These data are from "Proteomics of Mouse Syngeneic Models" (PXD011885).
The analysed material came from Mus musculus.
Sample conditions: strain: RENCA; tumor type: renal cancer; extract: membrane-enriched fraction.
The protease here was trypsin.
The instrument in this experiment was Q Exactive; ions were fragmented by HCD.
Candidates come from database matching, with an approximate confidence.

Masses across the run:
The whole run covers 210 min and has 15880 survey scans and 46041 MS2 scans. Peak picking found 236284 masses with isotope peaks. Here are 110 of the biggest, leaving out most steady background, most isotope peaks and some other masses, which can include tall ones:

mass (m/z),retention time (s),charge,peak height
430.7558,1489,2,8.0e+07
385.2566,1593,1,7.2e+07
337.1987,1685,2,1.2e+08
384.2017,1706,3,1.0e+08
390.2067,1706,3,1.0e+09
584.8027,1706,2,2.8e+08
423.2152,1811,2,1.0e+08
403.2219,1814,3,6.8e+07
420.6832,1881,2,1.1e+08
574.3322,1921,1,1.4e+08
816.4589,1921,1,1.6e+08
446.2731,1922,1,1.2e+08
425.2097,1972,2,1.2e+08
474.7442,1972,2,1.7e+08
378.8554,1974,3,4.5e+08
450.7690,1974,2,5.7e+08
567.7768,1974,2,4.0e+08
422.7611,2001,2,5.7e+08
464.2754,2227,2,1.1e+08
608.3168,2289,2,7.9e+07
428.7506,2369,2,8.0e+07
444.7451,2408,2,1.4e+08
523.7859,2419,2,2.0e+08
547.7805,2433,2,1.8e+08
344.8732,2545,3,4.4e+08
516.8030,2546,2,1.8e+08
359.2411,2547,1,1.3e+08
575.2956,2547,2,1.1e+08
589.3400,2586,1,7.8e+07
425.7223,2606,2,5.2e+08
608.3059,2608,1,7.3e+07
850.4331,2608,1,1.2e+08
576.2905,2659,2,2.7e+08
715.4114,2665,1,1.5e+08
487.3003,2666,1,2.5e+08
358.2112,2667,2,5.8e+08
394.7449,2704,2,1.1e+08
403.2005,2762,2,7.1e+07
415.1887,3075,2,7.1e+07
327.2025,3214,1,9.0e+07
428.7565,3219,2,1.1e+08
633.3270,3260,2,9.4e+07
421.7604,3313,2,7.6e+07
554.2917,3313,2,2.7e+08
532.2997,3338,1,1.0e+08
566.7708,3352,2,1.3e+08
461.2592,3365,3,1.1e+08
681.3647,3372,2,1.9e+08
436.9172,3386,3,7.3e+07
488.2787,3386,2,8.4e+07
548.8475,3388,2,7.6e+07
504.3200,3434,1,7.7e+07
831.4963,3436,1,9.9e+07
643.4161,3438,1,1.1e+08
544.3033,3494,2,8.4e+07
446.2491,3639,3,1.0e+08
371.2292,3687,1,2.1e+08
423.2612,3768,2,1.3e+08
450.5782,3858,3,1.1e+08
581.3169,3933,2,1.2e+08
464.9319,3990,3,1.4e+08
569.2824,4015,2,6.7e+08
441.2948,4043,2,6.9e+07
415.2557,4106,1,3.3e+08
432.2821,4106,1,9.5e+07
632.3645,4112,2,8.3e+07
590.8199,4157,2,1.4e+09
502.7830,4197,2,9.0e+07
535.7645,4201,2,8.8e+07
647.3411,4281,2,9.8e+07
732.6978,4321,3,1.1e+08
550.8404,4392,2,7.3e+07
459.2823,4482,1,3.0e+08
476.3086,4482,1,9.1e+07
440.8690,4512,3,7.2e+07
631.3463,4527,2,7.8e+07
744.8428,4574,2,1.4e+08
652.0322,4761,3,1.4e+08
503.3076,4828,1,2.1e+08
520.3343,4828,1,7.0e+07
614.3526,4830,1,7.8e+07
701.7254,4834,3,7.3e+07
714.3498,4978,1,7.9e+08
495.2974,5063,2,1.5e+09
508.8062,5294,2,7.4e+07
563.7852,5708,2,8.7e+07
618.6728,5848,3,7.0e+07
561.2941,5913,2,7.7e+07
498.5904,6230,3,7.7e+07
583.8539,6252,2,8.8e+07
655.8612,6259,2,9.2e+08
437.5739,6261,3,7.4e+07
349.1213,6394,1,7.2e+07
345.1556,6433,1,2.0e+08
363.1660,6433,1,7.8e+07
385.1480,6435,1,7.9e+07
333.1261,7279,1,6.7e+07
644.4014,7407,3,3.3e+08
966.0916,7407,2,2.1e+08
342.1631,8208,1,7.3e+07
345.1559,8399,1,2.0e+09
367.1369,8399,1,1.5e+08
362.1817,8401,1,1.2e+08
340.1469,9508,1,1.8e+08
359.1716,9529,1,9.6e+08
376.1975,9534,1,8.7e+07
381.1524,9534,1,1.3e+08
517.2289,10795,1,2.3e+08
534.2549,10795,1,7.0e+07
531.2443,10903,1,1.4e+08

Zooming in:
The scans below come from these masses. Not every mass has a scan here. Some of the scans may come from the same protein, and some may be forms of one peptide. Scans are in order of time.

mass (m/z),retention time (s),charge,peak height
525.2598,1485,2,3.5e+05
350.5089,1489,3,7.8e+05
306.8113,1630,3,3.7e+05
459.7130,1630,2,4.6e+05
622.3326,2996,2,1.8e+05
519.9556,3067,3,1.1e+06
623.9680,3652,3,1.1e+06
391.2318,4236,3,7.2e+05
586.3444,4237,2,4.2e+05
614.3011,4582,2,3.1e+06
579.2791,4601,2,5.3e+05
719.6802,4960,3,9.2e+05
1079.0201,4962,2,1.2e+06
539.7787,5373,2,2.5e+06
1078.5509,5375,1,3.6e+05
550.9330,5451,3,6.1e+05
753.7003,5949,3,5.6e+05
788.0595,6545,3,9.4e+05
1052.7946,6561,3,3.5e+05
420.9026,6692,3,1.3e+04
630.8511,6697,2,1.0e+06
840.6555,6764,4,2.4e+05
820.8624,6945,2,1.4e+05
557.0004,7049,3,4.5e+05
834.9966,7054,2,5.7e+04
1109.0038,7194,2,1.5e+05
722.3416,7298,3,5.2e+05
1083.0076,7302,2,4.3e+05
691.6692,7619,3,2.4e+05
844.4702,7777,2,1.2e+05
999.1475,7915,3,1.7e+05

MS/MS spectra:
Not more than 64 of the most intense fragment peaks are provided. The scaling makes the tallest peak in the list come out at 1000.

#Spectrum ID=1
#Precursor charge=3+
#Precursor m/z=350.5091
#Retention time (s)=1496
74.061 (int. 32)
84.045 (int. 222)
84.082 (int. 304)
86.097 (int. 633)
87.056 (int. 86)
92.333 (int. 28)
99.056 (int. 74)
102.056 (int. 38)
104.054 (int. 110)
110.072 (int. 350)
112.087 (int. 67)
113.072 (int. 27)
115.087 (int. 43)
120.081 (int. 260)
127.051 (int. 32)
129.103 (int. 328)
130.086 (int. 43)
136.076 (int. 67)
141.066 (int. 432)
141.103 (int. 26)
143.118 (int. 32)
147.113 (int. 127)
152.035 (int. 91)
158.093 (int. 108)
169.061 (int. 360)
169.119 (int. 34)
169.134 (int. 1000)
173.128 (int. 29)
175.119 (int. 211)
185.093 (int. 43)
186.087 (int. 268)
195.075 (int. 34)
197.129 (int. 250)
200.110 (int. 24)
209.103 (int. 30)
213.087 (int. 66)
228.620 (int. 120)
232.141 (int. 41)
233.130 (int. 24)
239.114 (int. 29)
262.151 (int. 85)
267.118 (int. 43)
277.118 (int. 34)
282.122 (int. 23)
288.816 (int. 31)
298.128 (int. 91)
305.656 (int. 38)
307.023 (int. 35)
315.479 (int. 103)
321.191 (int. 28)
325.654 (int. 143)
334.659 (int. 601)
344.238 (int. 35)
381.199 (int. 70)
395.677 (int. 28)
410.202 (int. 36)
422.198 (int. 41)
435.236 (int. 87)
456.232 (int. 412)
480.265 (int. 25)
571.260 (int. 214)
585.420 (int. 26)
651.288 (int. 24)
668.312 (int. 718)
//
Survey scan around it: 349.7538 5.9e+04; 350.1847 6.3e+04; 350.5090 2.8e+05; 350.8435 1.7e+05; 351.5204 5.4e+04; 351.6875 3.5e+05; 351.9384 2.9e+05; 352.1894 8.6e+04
Fragment matches:
87.056,immonium N
110.072,immonium H
112.087,immonium R-NH3
158.093,a2
169.061,b2-NH3
169.134,int(PV-CO)
175.119,y1
185.093,int(PD-CO)
186.087,b2
197.129,int(PV)
200.110,y3²⁺
213.087,int(PD)
228.620,y4²⁺
262.151,y2
282.122,int(GHS)
288.816,y8³⁺
325.654,y6-H2O²⁺
334.659,y6²⁺
381.199,y3-H2O
456.232,y4
571.260,y5
651.288,y6-NH3
668.312,y6
Putative peptide: ANPVPDGHSR - 99%

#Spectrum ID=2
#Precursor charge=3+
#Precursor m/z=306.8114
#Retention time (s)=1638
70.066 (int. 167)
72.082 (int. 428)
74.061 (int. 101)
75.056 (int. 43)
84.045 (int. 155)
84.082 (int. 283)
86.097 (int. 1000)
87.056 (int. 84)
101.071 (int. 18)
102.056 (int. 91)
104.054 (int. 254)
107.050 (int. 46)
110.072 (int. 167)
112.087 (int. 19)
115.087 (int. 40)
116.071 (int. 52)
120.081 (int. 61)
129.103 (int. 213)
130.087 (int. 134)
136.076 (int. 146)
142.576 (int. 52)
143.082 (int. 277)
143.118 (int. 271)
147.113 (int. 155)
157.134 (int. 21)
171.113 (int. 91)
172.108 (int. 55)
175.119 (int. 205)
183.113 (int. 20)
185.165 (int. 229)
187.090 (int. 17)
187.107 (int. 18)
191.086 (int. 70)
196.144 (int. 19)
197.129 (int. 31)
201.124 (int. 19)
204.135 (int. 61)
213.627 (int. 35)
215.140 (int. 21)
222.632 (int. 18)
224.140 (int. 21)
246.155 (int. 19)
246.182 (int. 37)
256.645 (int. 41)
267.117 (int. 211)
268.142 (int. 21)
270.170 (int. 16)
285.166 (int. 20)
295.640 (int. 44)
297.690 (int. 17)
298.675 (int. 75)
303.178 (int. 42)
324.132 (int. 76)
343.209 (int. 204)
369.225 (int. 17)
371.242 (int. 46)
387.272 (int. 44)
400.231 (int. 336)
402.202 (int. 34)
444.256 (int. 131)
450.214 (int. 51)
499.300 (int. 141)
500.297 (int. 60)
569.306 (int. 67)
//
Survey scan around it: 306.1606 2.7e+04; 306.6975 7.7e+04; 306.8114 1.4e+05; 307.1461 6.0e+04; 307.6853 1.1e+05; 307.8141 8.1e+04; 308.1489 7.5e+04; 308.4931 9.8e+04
Fragment matches:
72.082,immonium V
74.061,y1²⁺
84.045,immonium E-H2O
84.082,immonium K-NH3
102.056,immonium E
104.054,immonium M
110.072,immonium H
129.103,y1-H2O
130.087,y1-NH3
147.113,y1
191.086,a2
246.182,y2
256.645,y4²⁺
324.132,int(GHE)
569.306,y5
Putative peptide: SMMGHEVK - 90%

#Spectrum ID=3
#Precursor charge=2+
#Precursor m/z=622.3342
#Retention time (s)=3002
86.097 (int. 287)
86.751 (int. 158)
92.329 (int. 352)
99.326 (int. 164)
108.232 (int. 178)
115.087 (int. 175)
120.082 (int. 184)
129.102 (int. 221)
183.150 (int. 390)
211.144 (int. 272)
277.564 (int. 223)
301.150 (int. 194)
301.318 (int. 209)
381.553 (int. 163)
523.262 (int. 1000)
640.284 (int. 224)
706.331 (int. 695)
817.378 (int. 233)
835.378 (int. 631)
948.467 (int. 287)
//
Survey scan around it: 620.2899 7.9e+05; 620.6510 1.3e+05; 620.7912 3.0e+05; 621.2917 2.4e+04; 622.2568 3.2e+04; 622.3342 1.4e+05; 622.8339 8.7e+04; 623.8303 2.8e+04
Fragment matches:
86.097,immonium L/I
129.102,y1-H2O
183.150,int(PL-CO)
211.144,int(PL)
523.262,y11²⁺
706.331,y8
817.378,y9-H2O
835.378,y9
948.467,y10
Putative peptide: VVPLEADGGTTGK - 90%

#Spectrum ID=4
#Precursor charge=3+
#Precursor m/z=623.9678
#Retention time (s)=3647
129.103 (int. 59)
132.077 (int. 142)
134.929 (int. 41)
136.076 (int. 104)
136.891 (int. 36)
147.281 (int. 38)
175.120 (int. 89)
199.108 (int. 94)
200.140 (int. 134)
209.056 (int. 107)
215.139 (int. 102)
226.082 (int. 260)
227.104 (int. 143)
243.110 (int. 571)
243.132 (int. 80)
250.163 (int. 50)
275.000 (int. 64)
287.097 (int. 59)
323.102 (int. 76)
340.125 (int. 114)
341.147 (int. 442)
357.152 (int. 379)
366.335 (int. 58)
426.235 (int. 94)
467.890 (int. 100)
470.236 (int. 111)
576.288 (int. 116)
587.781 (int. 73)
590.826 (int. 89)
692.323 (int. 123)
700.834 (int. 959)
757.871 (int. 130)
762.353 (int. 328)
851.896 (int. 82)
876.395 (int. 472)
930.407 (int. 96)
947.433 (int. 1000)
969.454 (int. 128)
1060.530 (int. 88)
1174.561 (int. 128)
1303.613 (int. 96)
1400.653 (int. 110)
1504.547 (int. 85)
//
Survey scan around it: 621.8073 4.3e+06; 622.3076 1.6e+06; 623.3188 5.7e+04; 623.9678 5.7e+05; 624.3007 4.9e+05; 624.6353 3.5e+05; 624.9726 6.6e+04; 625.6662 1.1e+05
Fragment matches:
136.076,immonium Y
175.120,y1
199.108,int(PE-CO)
226.082,b2-NH3
227.104,int(PE)
243.110,b2
340.125,b3-NH3
341.147,int(PEN)
357.152,b3
470.236,b4
576.288,y4
587.781,y10²⁺
692.323,y12-NH3²⁺
700.834,y12²⁺
762.353,y6
876.395,y7
930.407,y8-NH3
947.433,y8
1060.530,y9
1174.561,y10
1303.613,y11
1400.653,y12
Putative peptide: NQNLPENIANGEHYTR - 99%

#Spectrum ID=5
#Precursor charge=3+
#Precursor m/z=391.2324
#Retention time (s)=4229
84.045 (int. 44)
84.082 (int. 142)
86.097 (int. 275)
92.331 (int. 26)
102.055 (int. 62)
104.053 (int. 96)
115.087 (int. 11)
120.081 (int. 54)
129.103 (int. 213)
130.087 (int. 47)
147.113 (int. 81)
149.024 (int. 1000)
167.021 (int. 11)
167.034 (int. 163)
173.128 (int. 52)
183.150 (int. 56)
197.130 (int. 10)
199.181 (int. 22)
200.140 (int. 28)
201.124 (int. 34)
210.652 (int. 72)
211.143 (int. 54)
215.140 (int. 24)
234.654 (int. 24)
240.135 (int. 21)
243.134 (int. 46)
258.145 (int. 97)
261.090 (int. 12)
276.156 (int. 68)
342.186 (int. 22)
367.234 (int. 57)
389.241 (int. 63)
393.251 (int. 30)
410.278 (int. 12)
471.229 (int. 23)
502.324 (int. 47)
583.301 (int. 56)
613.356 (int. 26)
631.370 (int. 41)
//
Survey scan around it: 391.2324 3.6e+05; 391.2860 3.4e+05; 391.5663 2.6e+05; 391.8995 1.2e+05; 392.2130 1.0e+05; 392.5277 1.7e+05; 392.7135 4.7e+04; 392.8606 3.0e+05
Fragment matches:
84.045,immonium E-H2O
84.082,immonium K-NH3
86.097,immonium L/I
102.055,immonium E
104.053,immonium M
129.103,y1-H2O
130.087,y1-NH3
147.113,y1
197.130,b4-NH3²⁺
200.140,b2
258.145,y2-H2O
276.156,y2
342.186,int(PLM)
389.241,y3
393.251,b4-NH3
410.278,b4
471.229,int(PLME)
502.324,y4
613.356,y5-H2O
631.370,y5
Putative peptide: AKPLMELIEK - 99%

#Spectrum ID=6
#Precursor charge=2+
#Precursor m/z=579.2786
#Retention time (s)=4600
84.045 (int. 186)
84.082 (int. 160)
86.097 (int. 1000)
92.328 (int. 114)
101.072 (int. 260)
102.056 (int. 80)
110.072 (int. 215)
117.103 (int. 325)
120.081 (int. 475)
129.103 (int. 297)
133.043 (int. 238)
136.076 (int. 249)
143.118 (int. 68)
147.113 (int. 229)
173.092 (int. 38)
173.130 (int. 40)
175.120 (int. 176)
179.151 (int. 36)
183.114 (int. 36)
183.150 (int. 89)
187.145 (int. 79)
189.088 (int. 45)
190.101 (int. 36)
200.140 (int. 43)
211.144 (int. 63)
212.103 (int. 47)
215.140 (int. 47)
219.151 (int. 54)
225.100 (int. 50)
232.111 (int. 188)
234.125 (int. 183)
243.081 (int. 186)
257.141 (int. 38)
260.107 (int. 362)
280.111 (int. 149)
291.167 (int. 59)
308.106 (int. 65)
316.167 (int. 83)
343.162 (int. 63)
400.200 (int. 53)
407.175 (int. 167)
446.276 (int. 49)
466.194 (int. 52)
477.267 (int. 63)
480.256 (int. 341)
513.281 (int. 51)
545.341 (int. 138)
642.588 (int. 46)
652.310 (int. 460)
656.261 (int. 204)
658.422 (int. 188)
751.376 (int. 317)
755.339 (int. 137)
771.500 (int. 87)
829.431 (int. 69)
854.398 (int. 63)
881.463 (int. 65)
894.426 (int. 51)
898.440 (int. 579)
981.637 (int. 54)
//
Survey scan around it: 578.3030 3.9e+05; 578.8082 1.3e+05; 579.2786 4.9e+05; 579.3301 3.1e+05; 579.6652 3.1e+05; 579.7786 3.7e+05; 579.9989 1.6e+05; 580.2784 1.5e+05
Fragment matches:
120.081,immonium F
133.043,immonium C(cam)
175.120,y1
232.111,a2
260.107,b2
407.175,b3
480.256,y4
652.310,y6
751.376,y7
898.440,y8
Putative peptide: VC[Carbamidomethyl]FVGDGFTR - 99%

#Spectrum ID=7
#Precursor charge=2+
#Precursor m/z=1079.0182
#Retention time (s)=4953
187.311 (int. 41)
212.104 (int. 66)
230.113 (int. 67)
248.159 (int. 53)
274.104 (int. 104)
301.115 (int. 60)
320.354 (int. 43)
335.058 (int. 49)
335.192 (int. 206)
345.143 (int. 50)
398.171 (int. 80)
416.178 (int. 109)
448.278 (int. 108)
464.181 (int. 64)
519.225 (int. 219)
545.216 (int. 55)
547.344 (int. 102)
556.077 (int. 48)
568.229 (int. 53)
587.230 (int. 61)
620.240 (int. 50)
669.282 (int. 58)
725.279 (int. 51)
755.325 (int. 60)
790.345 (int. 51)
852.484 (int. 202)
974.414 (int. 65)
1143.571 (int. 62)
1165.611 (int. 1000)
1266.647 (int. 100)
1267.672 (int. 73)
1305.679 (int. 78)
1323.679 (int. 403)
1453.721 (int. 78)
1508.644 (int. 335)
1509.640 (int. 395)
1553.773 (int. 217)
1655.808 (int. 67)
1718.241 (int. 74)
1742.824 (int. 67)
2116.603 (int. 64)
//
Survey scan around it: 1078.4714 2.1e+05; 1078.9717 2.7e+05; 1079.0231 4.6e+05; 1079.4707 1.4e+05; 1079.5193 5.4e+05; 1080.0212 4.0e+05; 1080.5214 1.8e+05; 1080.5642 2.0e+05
Fragment matches:
212.104,b3-H2O
230.113,b3
248.159,y2
274.104,int(SAD)
335.192,y3
345.143,int(ASAD)
398.171,b5-H2O
416.178,b5
448.278,y4
547.344,y5
852.484,y8
974.414,b11-H2O
1165.611,y11
1266.647,y12
1305.679,y13-H2O
1323.679,y13
1509.640,b16
1553.773,y15
Putative peptide: AASADSTTEGTPTDGFTVLSTK - 99%

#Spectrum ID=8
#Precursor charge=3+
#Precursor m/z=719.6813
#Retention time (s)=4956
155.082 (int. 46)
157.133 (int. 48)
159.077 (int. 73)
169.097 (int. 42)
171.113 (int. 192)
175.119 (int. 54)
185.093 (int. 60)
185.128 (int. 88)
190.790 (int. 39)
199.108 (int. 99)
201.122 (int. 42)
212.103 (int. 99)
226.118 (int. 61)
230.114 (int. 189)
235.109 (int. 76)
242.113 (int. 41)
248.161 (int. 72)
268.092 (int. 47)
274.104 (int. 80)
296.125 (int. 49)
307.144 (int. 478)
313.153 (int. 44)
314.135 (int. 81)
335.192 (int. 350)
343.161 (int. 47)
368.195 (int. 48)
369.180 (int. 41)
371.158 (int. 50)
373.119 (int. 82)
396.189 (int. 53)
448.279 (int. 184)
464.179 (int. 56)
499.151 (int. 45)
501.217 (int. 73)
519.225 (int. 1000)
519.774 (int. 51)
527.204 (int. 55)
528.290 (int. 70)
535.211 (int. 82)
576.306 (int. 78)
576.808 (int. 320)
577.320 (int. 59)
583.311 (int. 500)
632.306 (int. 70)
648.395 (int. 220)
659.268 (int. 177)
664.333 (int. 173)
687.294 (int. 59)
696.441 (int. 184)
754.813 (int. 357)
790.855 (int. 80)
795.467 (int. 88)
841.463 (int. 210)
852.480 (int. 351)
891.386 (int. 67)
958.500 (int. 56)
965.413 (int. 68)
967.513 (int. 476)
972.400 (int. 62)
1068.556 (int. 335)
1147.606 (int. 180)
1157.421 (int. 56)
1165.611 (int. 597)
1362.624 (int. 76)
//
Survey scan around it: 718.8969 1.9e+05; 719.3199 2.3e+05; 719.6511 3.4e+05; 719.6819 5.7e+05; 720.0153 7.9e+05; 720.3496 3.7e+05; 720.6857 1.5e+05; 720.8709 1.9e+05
Same neutral mass as scan 7, at another charge and at about the same time. The peaks in common include scan 7's b3, y2, y3, y4, y8 and y11.
Fragment matches:
159.077,int(AS)
171.113,int(TP-CO)
199.108,int(TP)
201.122,int(TV)
212.103,b3-H2O
230.114,b3
248.161,y2
274.104,int(SAD)
296.125,int(PTD-H2O)
314.135,int(PTD)
335.192,y3
371.158,int(PTDG)
448.279,y4
583.311,y11²⁺
648.395,y6
687.294,b8-H2O
795.467,y7
852.480,y8
967.513,y9
1068.556,y10
1147.606,y11-H2O
1165.611,y11
Putative peptide: AASADSTTEGTPTDGFTVLSTK - 99%

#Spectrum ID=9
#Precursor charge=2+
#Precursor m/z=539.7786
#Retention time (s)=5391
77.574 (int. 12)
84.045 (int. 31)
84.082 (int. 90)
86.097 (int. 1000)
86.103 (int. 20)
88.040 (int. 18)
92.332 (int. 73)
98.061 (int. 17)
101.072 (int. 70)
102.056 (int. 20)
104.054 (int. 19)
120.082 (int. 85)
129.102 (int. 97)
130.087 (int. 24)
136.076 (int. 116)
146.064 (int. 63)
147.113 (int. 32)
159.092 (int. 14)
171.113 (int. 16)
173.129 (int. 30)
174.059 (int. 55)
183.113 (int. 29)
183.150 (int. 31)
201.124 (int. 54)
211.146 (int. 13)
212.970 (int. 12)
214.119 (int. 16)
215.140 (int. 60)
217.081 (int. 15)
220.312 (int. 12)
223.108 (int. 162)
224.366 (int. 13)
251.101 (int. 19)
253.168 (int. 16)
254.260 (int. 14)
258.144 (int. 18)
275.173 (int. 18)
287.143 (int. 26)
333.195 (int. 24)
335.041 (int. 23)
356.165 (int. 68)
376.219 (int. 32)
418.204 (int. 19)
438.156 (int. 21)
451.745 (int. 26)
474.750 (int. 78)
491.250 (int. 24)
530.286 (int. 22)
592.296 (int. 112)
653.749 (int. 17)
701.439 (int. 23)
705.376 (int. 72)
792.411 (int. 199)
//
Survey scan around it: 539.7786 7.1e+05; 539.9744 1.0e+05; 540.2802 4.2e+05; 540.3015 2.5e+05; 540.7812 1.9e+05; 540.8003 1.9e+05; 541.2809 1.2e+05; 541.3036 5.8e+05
Fragment matches:
84.045,immonium Q-NH3
84.082,immonium K-NH3
86.097,immonium L/I
88.040,immonium D
101.072,immonium Q
104.054,immonium M
129.102,y1-H2O
130.087,y1-NH3
146.064,a1
147.113,y1
173.129,int(IS-CO)
174.059,b1
183.113,int(IS-H2O)
201.124,int(IS)
215.140,int(LT)
217.081,int(TD)
258.144,y2-NH3
275.173,y2
287.143,b2
356.165,b3-H2O
376.219,y3
491.250,y4
592.296,y5
705.376,y6
792.411,y7
Putative peptide: [Acetyl]-MISLTDTQK - 99%

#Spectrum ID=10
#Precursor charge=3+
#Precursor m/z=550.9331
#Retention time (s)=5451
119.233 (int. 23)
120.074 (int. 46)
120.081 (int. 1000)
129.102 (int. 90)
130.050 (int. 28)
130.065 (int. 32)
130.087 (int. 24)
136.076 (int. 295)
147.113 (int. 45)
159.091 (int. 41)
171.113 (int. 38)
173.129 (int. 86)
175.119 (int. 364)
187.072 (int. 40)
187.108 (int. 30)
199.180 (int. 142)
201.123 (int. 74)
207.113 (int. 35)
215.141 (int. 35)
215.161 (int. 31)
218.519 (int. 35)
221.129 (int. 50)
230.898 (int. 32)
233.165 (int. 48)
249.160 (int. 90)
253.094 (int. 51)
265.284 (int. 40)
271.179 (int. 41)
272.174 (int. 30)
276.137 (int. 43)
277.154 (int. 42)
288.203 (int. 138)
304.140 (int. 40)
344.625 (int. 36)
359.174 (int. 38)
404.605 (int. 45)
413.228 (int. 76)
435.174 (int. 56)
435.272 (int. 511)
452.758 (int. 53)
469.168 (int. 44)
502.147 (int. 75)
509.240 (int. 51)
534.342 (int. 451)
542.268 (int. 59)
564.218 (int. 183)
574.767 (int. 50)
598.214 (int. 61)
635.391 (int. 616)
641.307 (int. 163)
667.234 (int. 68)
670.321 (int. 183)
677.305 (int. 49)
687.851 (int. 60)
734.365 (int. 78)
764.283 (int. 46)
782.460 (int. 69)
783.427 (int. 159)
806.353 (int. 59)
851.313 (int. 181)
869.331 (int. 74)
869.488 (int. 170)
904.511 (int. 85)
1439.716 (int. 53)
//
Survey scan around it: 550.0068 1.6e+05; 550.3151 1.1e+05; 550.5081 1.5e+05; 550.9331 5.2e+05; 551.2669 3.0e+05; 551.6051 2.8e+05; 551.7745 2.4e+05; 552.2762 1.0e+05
Fragment matches:
120.081,immonium F
173.129,int(TV-CO)
175.119,y1
201.123,int(TV)
253.094,int(HD)
271.179,y2-NH3
288.203,y2
304.140,b3-H2O
435.174,b8²⁺
435.272,y3
469.168,int(HDDT)
534.342,y4
635.391,y5
764.283,b7-H2O
782.460,y6
851.313,b8-H2O
869.331,b8
869.488,y7
Putative peptide: SPHDDTESFTVFLR - 99%

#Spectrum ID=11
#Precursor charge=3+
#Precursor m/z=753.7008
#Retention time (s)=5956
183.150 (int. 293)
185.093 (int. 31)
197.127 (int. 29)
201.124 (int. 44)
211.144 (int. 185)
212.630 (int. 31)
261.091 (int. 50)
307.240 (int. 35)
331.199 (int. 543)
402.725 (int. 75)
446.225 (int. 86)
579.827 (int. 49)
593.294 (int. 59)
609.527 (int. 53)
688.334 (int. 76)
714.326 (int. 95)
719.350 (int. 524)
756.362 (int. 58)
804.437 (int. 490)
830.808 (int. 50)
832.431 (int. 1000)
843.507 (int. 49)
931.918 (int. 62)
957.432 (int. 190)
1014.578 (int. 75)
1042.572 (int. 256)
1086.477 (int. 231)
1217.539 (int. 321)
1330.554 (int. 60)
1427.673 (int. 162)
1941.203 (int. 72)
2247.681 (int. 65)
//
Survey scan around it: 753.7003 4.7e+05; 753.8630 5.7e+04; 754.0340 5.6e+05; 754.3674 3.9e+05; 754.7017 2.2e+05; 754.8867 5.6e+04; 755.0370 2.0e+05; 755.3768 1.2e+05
Fragment matches:
183.150,int(LP-CO)
185.093,int(PS)
211.144,int(LP)
261.091,int(ME)
331.199,y3
446.225,y4
593.294,y5
714.326,y12²⁺
719.350,b6
756.362,y6
804.437,a7
832.431,b7
957.432,y8
1014.578,a9
1042.572,b9
1086.477,y9
1427.673,y12
Putative peptide: YREVNGLPIMESNYFDPSK - 99%

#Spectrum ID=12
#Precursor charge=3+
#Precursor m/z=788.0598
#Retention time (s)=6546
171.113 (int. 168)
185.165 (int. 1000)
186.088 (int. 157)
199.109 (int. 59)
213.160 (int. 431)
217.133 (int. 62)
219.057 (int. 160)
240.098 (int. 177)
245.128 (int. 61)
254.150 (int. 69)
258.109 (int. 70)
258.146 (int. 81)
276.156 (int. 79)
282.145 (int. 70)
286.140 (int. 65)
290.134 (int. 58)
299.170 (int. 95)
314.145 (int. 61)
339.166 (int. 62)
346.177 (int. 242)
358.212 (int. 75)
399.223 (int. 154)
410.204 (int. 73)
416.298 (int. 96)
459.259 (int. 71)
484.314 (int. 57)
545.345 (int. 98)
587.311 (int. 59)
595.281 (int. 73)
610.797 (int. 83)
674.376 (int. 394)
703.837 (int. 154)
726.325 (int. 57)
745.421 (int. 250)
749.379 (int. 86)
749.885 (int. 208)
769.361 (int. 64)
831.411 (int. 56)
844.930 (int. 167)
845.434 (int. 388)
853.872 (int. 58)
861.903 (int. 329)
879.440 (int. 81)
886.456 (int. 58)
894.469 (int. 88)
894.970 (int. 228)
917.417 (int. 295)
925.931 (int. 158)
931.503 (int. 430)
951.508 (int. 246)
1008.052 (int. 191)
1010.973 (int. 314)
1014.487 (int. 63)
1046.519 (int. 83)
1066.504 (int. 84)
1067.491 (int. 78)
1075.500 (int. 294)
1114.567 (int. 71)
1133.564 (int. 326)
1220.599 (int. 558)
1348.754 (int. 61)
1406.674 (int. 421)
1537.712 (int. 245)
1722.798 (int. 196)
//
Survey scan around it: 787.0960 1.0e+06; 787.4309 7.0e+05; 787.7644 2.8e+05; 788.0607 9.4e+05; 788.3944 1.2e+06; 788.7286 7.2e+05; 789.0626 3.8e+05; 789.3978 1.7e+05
Fragment matches:
171.113,int(GL)
185.165,a2
186.088,int(QG)
213.160,b2
286.140,int(VEG)
299.170,int(GLQ)
314.145,int(QGQ)
399.223,b4
416.298,y3
545.345,y4
610.797,y10²⁺
674.376,y5
703.837,y11²⁺
745.421,y6
769.361,y12²⁺
861.903,y14²⁺
917.417,y15-NH3²⁺
925.931,y15²⁺
931.503,y7
1010.973,y17²⁺
1046.519,y8
1066.504,y18-H2O²⁺
1075.500,y18²⁺
1133.564,y9
1220.599,y10
1406.674,y11
1537.712,y12
1722.798,y14
Putative peptide: LVEGLQGQMWSSDWAEELRK - 99%

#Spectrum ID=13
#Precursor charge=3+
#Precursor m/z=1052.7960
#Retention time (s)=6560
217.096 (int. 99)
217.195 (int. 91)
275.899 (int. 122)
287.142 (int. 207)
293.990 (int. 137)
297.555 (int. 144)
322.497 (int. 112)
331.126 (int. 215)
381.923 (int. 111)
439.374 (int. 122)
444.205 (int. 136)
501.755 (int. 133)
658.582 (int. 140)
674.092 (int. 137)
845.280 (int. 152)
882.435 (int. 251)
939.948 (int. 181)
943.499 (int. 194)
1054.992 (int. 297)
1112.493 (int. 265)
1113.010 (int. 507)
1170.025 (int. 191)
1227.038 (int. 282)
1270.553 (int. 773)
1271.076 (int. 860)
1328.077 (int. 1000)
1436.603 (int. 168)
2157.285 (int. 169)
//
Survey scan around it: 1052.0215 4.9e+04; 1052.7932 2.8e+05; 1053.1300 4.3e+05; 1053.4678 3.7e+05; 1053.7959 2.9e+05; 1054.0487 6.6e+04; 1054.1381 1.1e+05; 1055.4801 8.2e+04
Fragment matches:
287.142,b2
331.126,int(SQD)
501.755,y8²⁺
882.435,y15²⁺
939.948,y16²⁺
1054.992,y18²⁺
1112.493,y19²⁺
1170.025,y20²⁺
1227.038,y21²⁺
1270.553,y22²⁺
1328.077,y23²⁺
Putative peptide: [Acetyl]-MLSQDSNDDTEDVSLFDAEEETTNRPR - 90%

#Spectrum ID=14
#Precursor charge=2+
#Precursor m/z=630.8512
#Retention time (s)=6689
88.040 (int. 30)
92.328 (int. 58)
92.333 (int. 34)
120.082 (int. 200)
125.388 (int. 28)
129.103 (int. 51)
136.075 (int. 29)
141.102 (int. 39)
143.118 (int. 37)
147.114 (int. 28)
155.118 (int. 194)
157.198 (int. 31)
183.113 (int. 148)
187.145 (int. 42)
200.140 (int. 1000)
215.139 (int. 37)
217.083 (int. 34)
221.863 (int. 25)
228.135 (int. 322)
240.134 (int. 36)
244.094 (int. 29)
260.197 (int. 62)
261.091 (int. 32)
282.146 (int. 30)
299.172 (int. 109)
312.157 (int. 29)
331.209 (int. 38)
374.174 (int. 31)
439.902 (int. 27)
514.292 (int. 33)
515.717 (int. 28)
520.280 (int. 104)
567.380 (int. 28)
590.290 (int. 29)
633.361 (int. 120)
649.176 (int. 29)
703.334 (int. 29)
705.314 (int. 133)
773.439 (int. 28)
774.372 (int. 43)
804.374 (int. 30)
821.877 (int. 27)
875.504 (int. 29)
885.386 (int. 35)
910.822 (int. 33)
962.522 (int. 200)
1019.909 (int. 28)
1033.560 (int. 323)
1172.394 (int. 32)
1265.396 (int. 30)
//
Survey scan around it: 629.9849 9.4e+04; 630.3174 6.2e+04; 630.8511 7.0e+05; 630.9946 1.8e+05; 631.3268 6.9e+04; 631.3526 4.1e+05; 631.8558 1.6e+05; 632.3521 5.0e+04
Fragment matches:
129.103,y1-H2O
147.114,y1
200.140,a2
217.083,int(SE)
228.135,b2
260.197,y2
261.091,int(ME)
282.146,b3-NH3
299.172,b3
374.174,int(IME)
520.280,y4
633.361,y5
962.522,y8
1033.560,y9
Putative peptide: NIASEIIMEIK - 99%

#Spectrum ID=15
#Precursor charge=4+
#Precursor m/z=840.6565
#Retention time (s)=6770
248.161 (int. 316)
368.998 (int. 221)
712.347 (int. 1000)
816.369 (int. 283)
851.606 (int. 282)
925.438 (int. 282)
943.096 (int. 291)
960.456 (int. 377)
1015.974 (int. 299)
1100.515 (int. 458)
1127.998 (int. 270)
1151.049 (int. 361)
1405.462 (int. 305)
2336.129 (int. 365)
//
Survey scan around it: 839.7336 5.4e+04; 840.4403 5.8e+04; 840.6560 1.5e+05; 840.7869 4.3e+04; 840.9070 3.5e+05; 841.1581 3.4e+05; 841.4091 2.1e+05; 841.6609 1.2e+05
Fragment matches:
248.161,y2
712.347,y6
960.456,b8
1100.515,y20²⁺
1151.049,y21²⁺
Putative peptide: TFPNHYSIVTGLYEESHGIVANSMYDSVTK - 60%

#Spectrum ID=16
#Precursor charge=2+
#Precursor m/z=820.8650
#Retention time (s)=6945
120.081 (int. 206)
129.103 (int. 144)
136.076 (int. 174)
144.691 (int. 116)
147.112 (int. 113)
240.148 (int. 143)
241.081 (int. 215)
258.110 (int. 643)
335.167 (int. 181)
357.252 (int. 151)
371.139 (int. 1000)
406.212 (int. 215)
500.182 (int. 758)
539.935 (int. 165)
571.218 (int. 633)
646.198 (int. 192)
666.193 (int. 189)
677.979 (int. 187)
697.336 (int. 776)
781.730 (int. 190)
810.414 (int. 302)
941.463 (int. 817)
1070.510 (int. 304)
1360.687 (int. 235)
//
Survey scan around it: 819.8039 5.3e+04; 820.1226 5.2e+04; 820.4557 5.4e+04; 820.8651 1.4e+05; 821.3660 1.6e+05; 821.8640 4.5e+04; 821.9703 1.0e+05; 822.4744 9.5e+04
Fragment matches:
129.103,y1-H2O
136.076,immonium Y
147.112,y1
258.110,int(QE)
371.139,b3
406.212,y4
500.182,b4
571.218,b5
697.336,y6
810.414,y7
941.463,y8
1070.510,y9
Putative peptide: [Gln->pyro-Glu]-QMQEAEMIYQAGMK - 99%

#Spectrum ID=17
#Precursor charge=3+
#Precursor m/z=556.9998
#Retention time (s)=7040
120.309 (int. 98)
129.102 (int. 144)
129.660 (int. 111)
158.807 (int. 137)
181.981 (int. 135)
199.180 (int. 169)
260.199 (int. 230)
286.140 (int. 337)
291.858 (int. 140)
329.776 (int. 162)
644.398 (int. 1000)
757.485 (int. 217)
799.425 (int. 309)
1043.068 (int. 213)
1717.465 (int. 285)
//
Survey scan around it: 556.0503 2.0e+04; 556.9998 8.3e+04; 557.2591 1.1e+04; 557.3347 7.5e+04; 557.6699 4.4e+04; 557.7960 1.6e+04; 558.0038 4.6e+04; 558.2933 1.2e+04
Fragment matches:
129.102,y1-H2O
260.199,y2
286.140,int(IGD)
644.398,y6
757.485,y7
799.425,b7
Putative peptide: VLKEVDDLIGDIVLK - 90%

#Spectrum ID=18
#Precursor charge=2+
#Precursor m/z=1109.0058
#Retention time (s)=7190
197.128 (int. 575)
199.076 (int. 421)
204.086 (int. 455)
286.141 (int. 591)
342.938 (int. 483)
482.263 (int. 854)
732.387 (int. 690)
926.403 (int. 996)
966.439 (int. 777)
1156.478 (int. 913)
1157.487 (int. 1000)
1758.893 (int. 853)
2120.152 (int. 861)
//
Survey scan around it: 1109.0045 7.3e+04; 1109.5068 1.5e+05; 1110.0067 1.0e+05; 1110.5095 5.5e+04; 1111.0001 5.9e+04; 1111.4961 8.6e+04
Fragment matches:
197.128,int(PV)
286.141,b3
482.263,b5
926.403,y8
966.439,y17²⁺
Putative peptide: LGDPVYDSTITESMDDMLSK - 60%

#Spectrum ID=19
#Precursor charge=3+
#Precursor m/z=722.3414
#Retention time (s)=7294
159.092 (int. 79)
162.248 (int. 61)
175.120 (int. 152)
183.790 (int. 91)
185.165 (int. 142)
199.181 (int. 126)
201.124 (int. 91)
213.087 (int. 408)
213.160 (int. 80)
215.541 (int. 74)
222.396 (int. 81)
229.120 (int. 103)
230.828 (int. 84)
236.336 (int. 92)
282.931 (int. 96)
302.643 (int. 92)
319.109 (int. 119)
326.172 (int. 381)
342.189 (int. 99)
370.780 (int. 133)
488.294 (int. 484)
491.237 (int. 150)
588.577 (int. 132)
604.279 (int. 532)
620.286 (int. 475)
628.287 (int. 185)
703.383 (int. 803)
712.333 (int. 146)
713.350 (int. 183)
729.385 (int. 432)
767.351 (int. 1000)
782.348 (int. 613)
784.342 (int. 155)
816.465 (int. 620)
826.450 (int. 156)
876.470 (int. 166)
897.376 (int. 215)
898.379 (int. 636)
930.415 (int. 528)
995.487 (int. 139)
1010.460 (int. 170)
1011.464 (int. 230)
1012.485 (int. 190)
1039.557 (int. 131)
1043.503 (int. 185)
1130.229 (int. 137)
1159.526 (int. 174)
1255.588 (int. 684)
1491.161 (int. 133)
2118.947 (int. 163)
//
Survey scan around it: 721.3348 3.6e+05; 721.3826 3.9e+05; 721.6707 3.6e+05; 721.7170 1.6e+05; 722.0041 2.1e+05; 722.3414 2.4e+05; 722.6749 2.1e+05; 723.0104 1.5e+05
Fragment matches:
175.120,y1
326.172,int(PDL)
491.237,y4
620.286,y5
628.287,y10²⁺
713.350,y12²⁺
767.351,y6
930.415,y7
1043.503,y8
1255.588,y10
Putative peptide: VFNDYTAVPDLYFENAMR - 90%

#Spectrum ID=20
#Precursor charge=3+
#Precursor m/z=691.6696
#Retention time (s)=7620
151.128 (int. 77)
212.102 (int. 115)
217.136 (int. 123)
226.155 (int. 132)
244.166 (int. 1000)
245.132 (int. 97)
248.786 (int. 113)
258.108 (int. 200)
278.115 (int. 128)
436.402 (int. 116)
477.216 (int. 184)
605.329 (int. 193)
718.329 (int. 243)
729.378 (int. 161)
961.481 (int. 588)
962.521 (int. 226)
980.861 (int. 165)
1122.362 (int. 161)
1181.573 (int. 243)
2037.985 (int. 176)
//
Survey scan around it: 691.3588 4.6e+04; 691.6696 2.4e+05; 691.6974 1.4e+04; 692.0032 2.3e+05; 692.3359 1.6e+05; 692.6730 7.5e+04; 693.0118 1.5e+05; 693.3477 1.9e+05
Fragment matches:
212.102,int(PN)
217.136,int(MI-CO)
226.155,y2-H2O
244.166,y2
245.132,int(MI)
258.108,b3
278.115,int(YN)
961.481,y8
1181.573,y10
Putative peptide: ADAIYNMIGYPNFIMDPK - 60%

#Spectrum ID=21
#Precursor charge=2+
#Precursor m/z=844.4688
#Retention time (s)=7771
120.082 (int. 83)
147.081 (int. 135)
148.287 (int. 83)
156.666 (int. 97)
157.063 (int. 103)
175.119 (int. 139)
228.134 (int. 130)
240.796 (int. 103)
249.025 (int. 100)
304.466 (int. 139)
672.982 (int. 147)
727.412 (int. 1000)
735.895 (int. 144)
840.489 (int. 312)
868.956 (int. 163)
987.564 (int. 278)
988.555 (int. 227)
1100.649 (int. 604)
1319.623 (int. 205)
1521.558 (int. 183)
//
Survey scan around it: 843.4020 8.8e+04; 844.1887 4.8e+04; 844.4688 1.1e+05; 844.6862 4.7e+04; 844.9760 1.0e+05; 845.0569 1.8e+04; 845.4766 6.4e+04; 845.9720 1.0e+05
Fragment matches:
120.082,immonium F
175.119,y1
228.134,b3
727.412,y7
840.489,y8
987.564,y9
1100.649,y10
Putative peptide: GLGC[Carbamidomethyl]SLLFIPLGAVDR - 90%

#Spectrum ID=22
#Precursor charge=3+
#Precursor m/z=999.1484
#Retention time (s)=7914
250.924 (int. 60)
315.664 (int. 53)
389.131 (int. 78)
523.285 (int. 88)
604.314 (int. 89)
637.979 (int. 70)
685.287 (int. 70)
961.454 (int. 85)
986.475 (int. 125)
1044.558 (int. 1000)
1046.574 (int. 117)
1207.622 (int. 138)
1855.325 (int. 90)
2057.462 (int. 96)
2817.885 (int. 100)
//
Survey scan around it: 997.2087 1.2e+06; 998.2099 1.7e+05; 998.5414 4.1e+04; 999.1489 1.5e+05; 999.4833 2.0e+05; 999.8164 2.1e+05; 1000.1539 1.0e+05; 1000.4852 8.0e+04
Fragment matches:
389.131,int(SEGD)
604.314,y10²⁺
986.475,b9
1044.558,y9
1207.622,y10
Putative peptide: ATLDEEDLVDSLSEGDVYPNGLQVNFR - 60%

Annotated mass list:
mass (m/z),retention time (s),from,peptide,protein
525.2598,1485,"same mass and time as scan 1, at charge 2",ANPVPDGHSR,Ece1
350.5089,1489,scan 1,ANPVPDGHSR,Ece1
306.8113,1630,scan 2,SMMGHEVK,Slc22a23
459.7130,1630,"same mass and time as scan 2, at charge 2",SMMGHEVK,Slc22a23
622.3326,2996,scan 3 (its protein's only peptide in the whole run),VVPLEADGGTTGK,Ahctf1 (rests on one peptide)
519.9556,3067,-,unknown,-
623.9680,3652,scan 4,NQNLPENIANGEHYTR,Slc22a23
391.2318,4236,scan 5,AKPLMELIEK,Ece1
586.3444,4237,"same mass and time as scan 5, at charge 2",AKPLMELIEK,Ece1
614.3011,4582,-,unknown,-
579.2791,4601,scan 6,VC[Carbamidomethyl]FVGDGFTR,Nsa2
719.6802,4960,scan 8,AASADSTTEGTPTDGFTVLSTK,Macroh2a1
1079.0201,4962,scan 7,AASADSTTEGTPTDGFTVLSTK,Macroh2a1
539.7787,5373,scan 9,[Acetyl]-MISLTDTQK,Golt1b
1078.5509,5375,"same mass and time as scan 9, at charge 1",[Acetyl]-MISLTDTQK,Golt1b
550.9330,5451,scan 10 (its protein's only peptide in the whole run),SPHDDTESFTVFLR,Slc30a9 (rests on one peptide)
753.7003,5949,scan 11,YREVNGLPIMESNYFDPSK,Ndufb11
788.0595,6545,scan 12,LVEGLQGQMWSSDWAEELRK,Ilvbl
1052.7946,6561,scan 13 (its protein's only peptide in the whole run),[Acetyl]-MLSQDSNDDTEDVSLFDAEEETTNRPR,Tvp23b (rests on one peptide)
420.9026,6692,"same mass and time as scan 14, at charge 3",NIASEIIMEIK,Ece1
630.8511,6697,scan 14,NIASEIIMEIK,Ece1
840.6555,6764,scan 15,TFPNHYSIVTGLYEESHGIVANSMYDSVTK (uncertain),"Enpp4, if the peptide is right"
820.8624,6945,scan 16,[Gln->pyro-Glu]-QMQEAEMIYQAGMK,Sel1l
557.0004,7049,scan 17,VLKEVDDLIGDIVLK,Enpp4
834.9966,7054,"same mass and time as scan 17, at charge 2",VLKEVDDLIGDIVLK,Enpp4
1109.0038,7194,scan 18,LGDPVYDSTITESMDDMLSK (uncertain),"Ggt7, if the peptide is right"
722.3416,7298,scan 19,VFNDYTAVPDLYFENAMR,Ece1
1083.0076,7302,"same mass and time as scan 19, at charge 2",VFNDYTAVPDLYFENAMR,Ece1
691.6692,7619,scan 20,ADAIYNMIGYPNFIMDPK (uncertain),"Ece1, if the peptide is right"
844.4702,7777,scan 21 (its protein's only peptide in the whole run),GLGC[Carbamidomethyl]SLLFIPLGAVDR,Alg12 (rests on one peptide)
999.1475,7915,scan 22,ATLDEEDLVDSLSEGDVYPNGLQVNFR (uncertain),"Ece1, if the peptide is right"

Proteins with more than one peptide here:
- Scans 1, 5, 14 and 19: 4 peptides of Endothelin-converting enzyme 1 (Ece1, Q4PZA2). These scans cover residues 135-144, 195-204, 461-471 and 518-535 of its 769 residues. Scans 20 and 22 may belong here too.
- Scans 2 and 4: 2 peptides of Solute carrier family 22 member 23 (Slc22a23, Q3UHH2). These scans cover residues 446-453 and 626-641 of its 689 residues.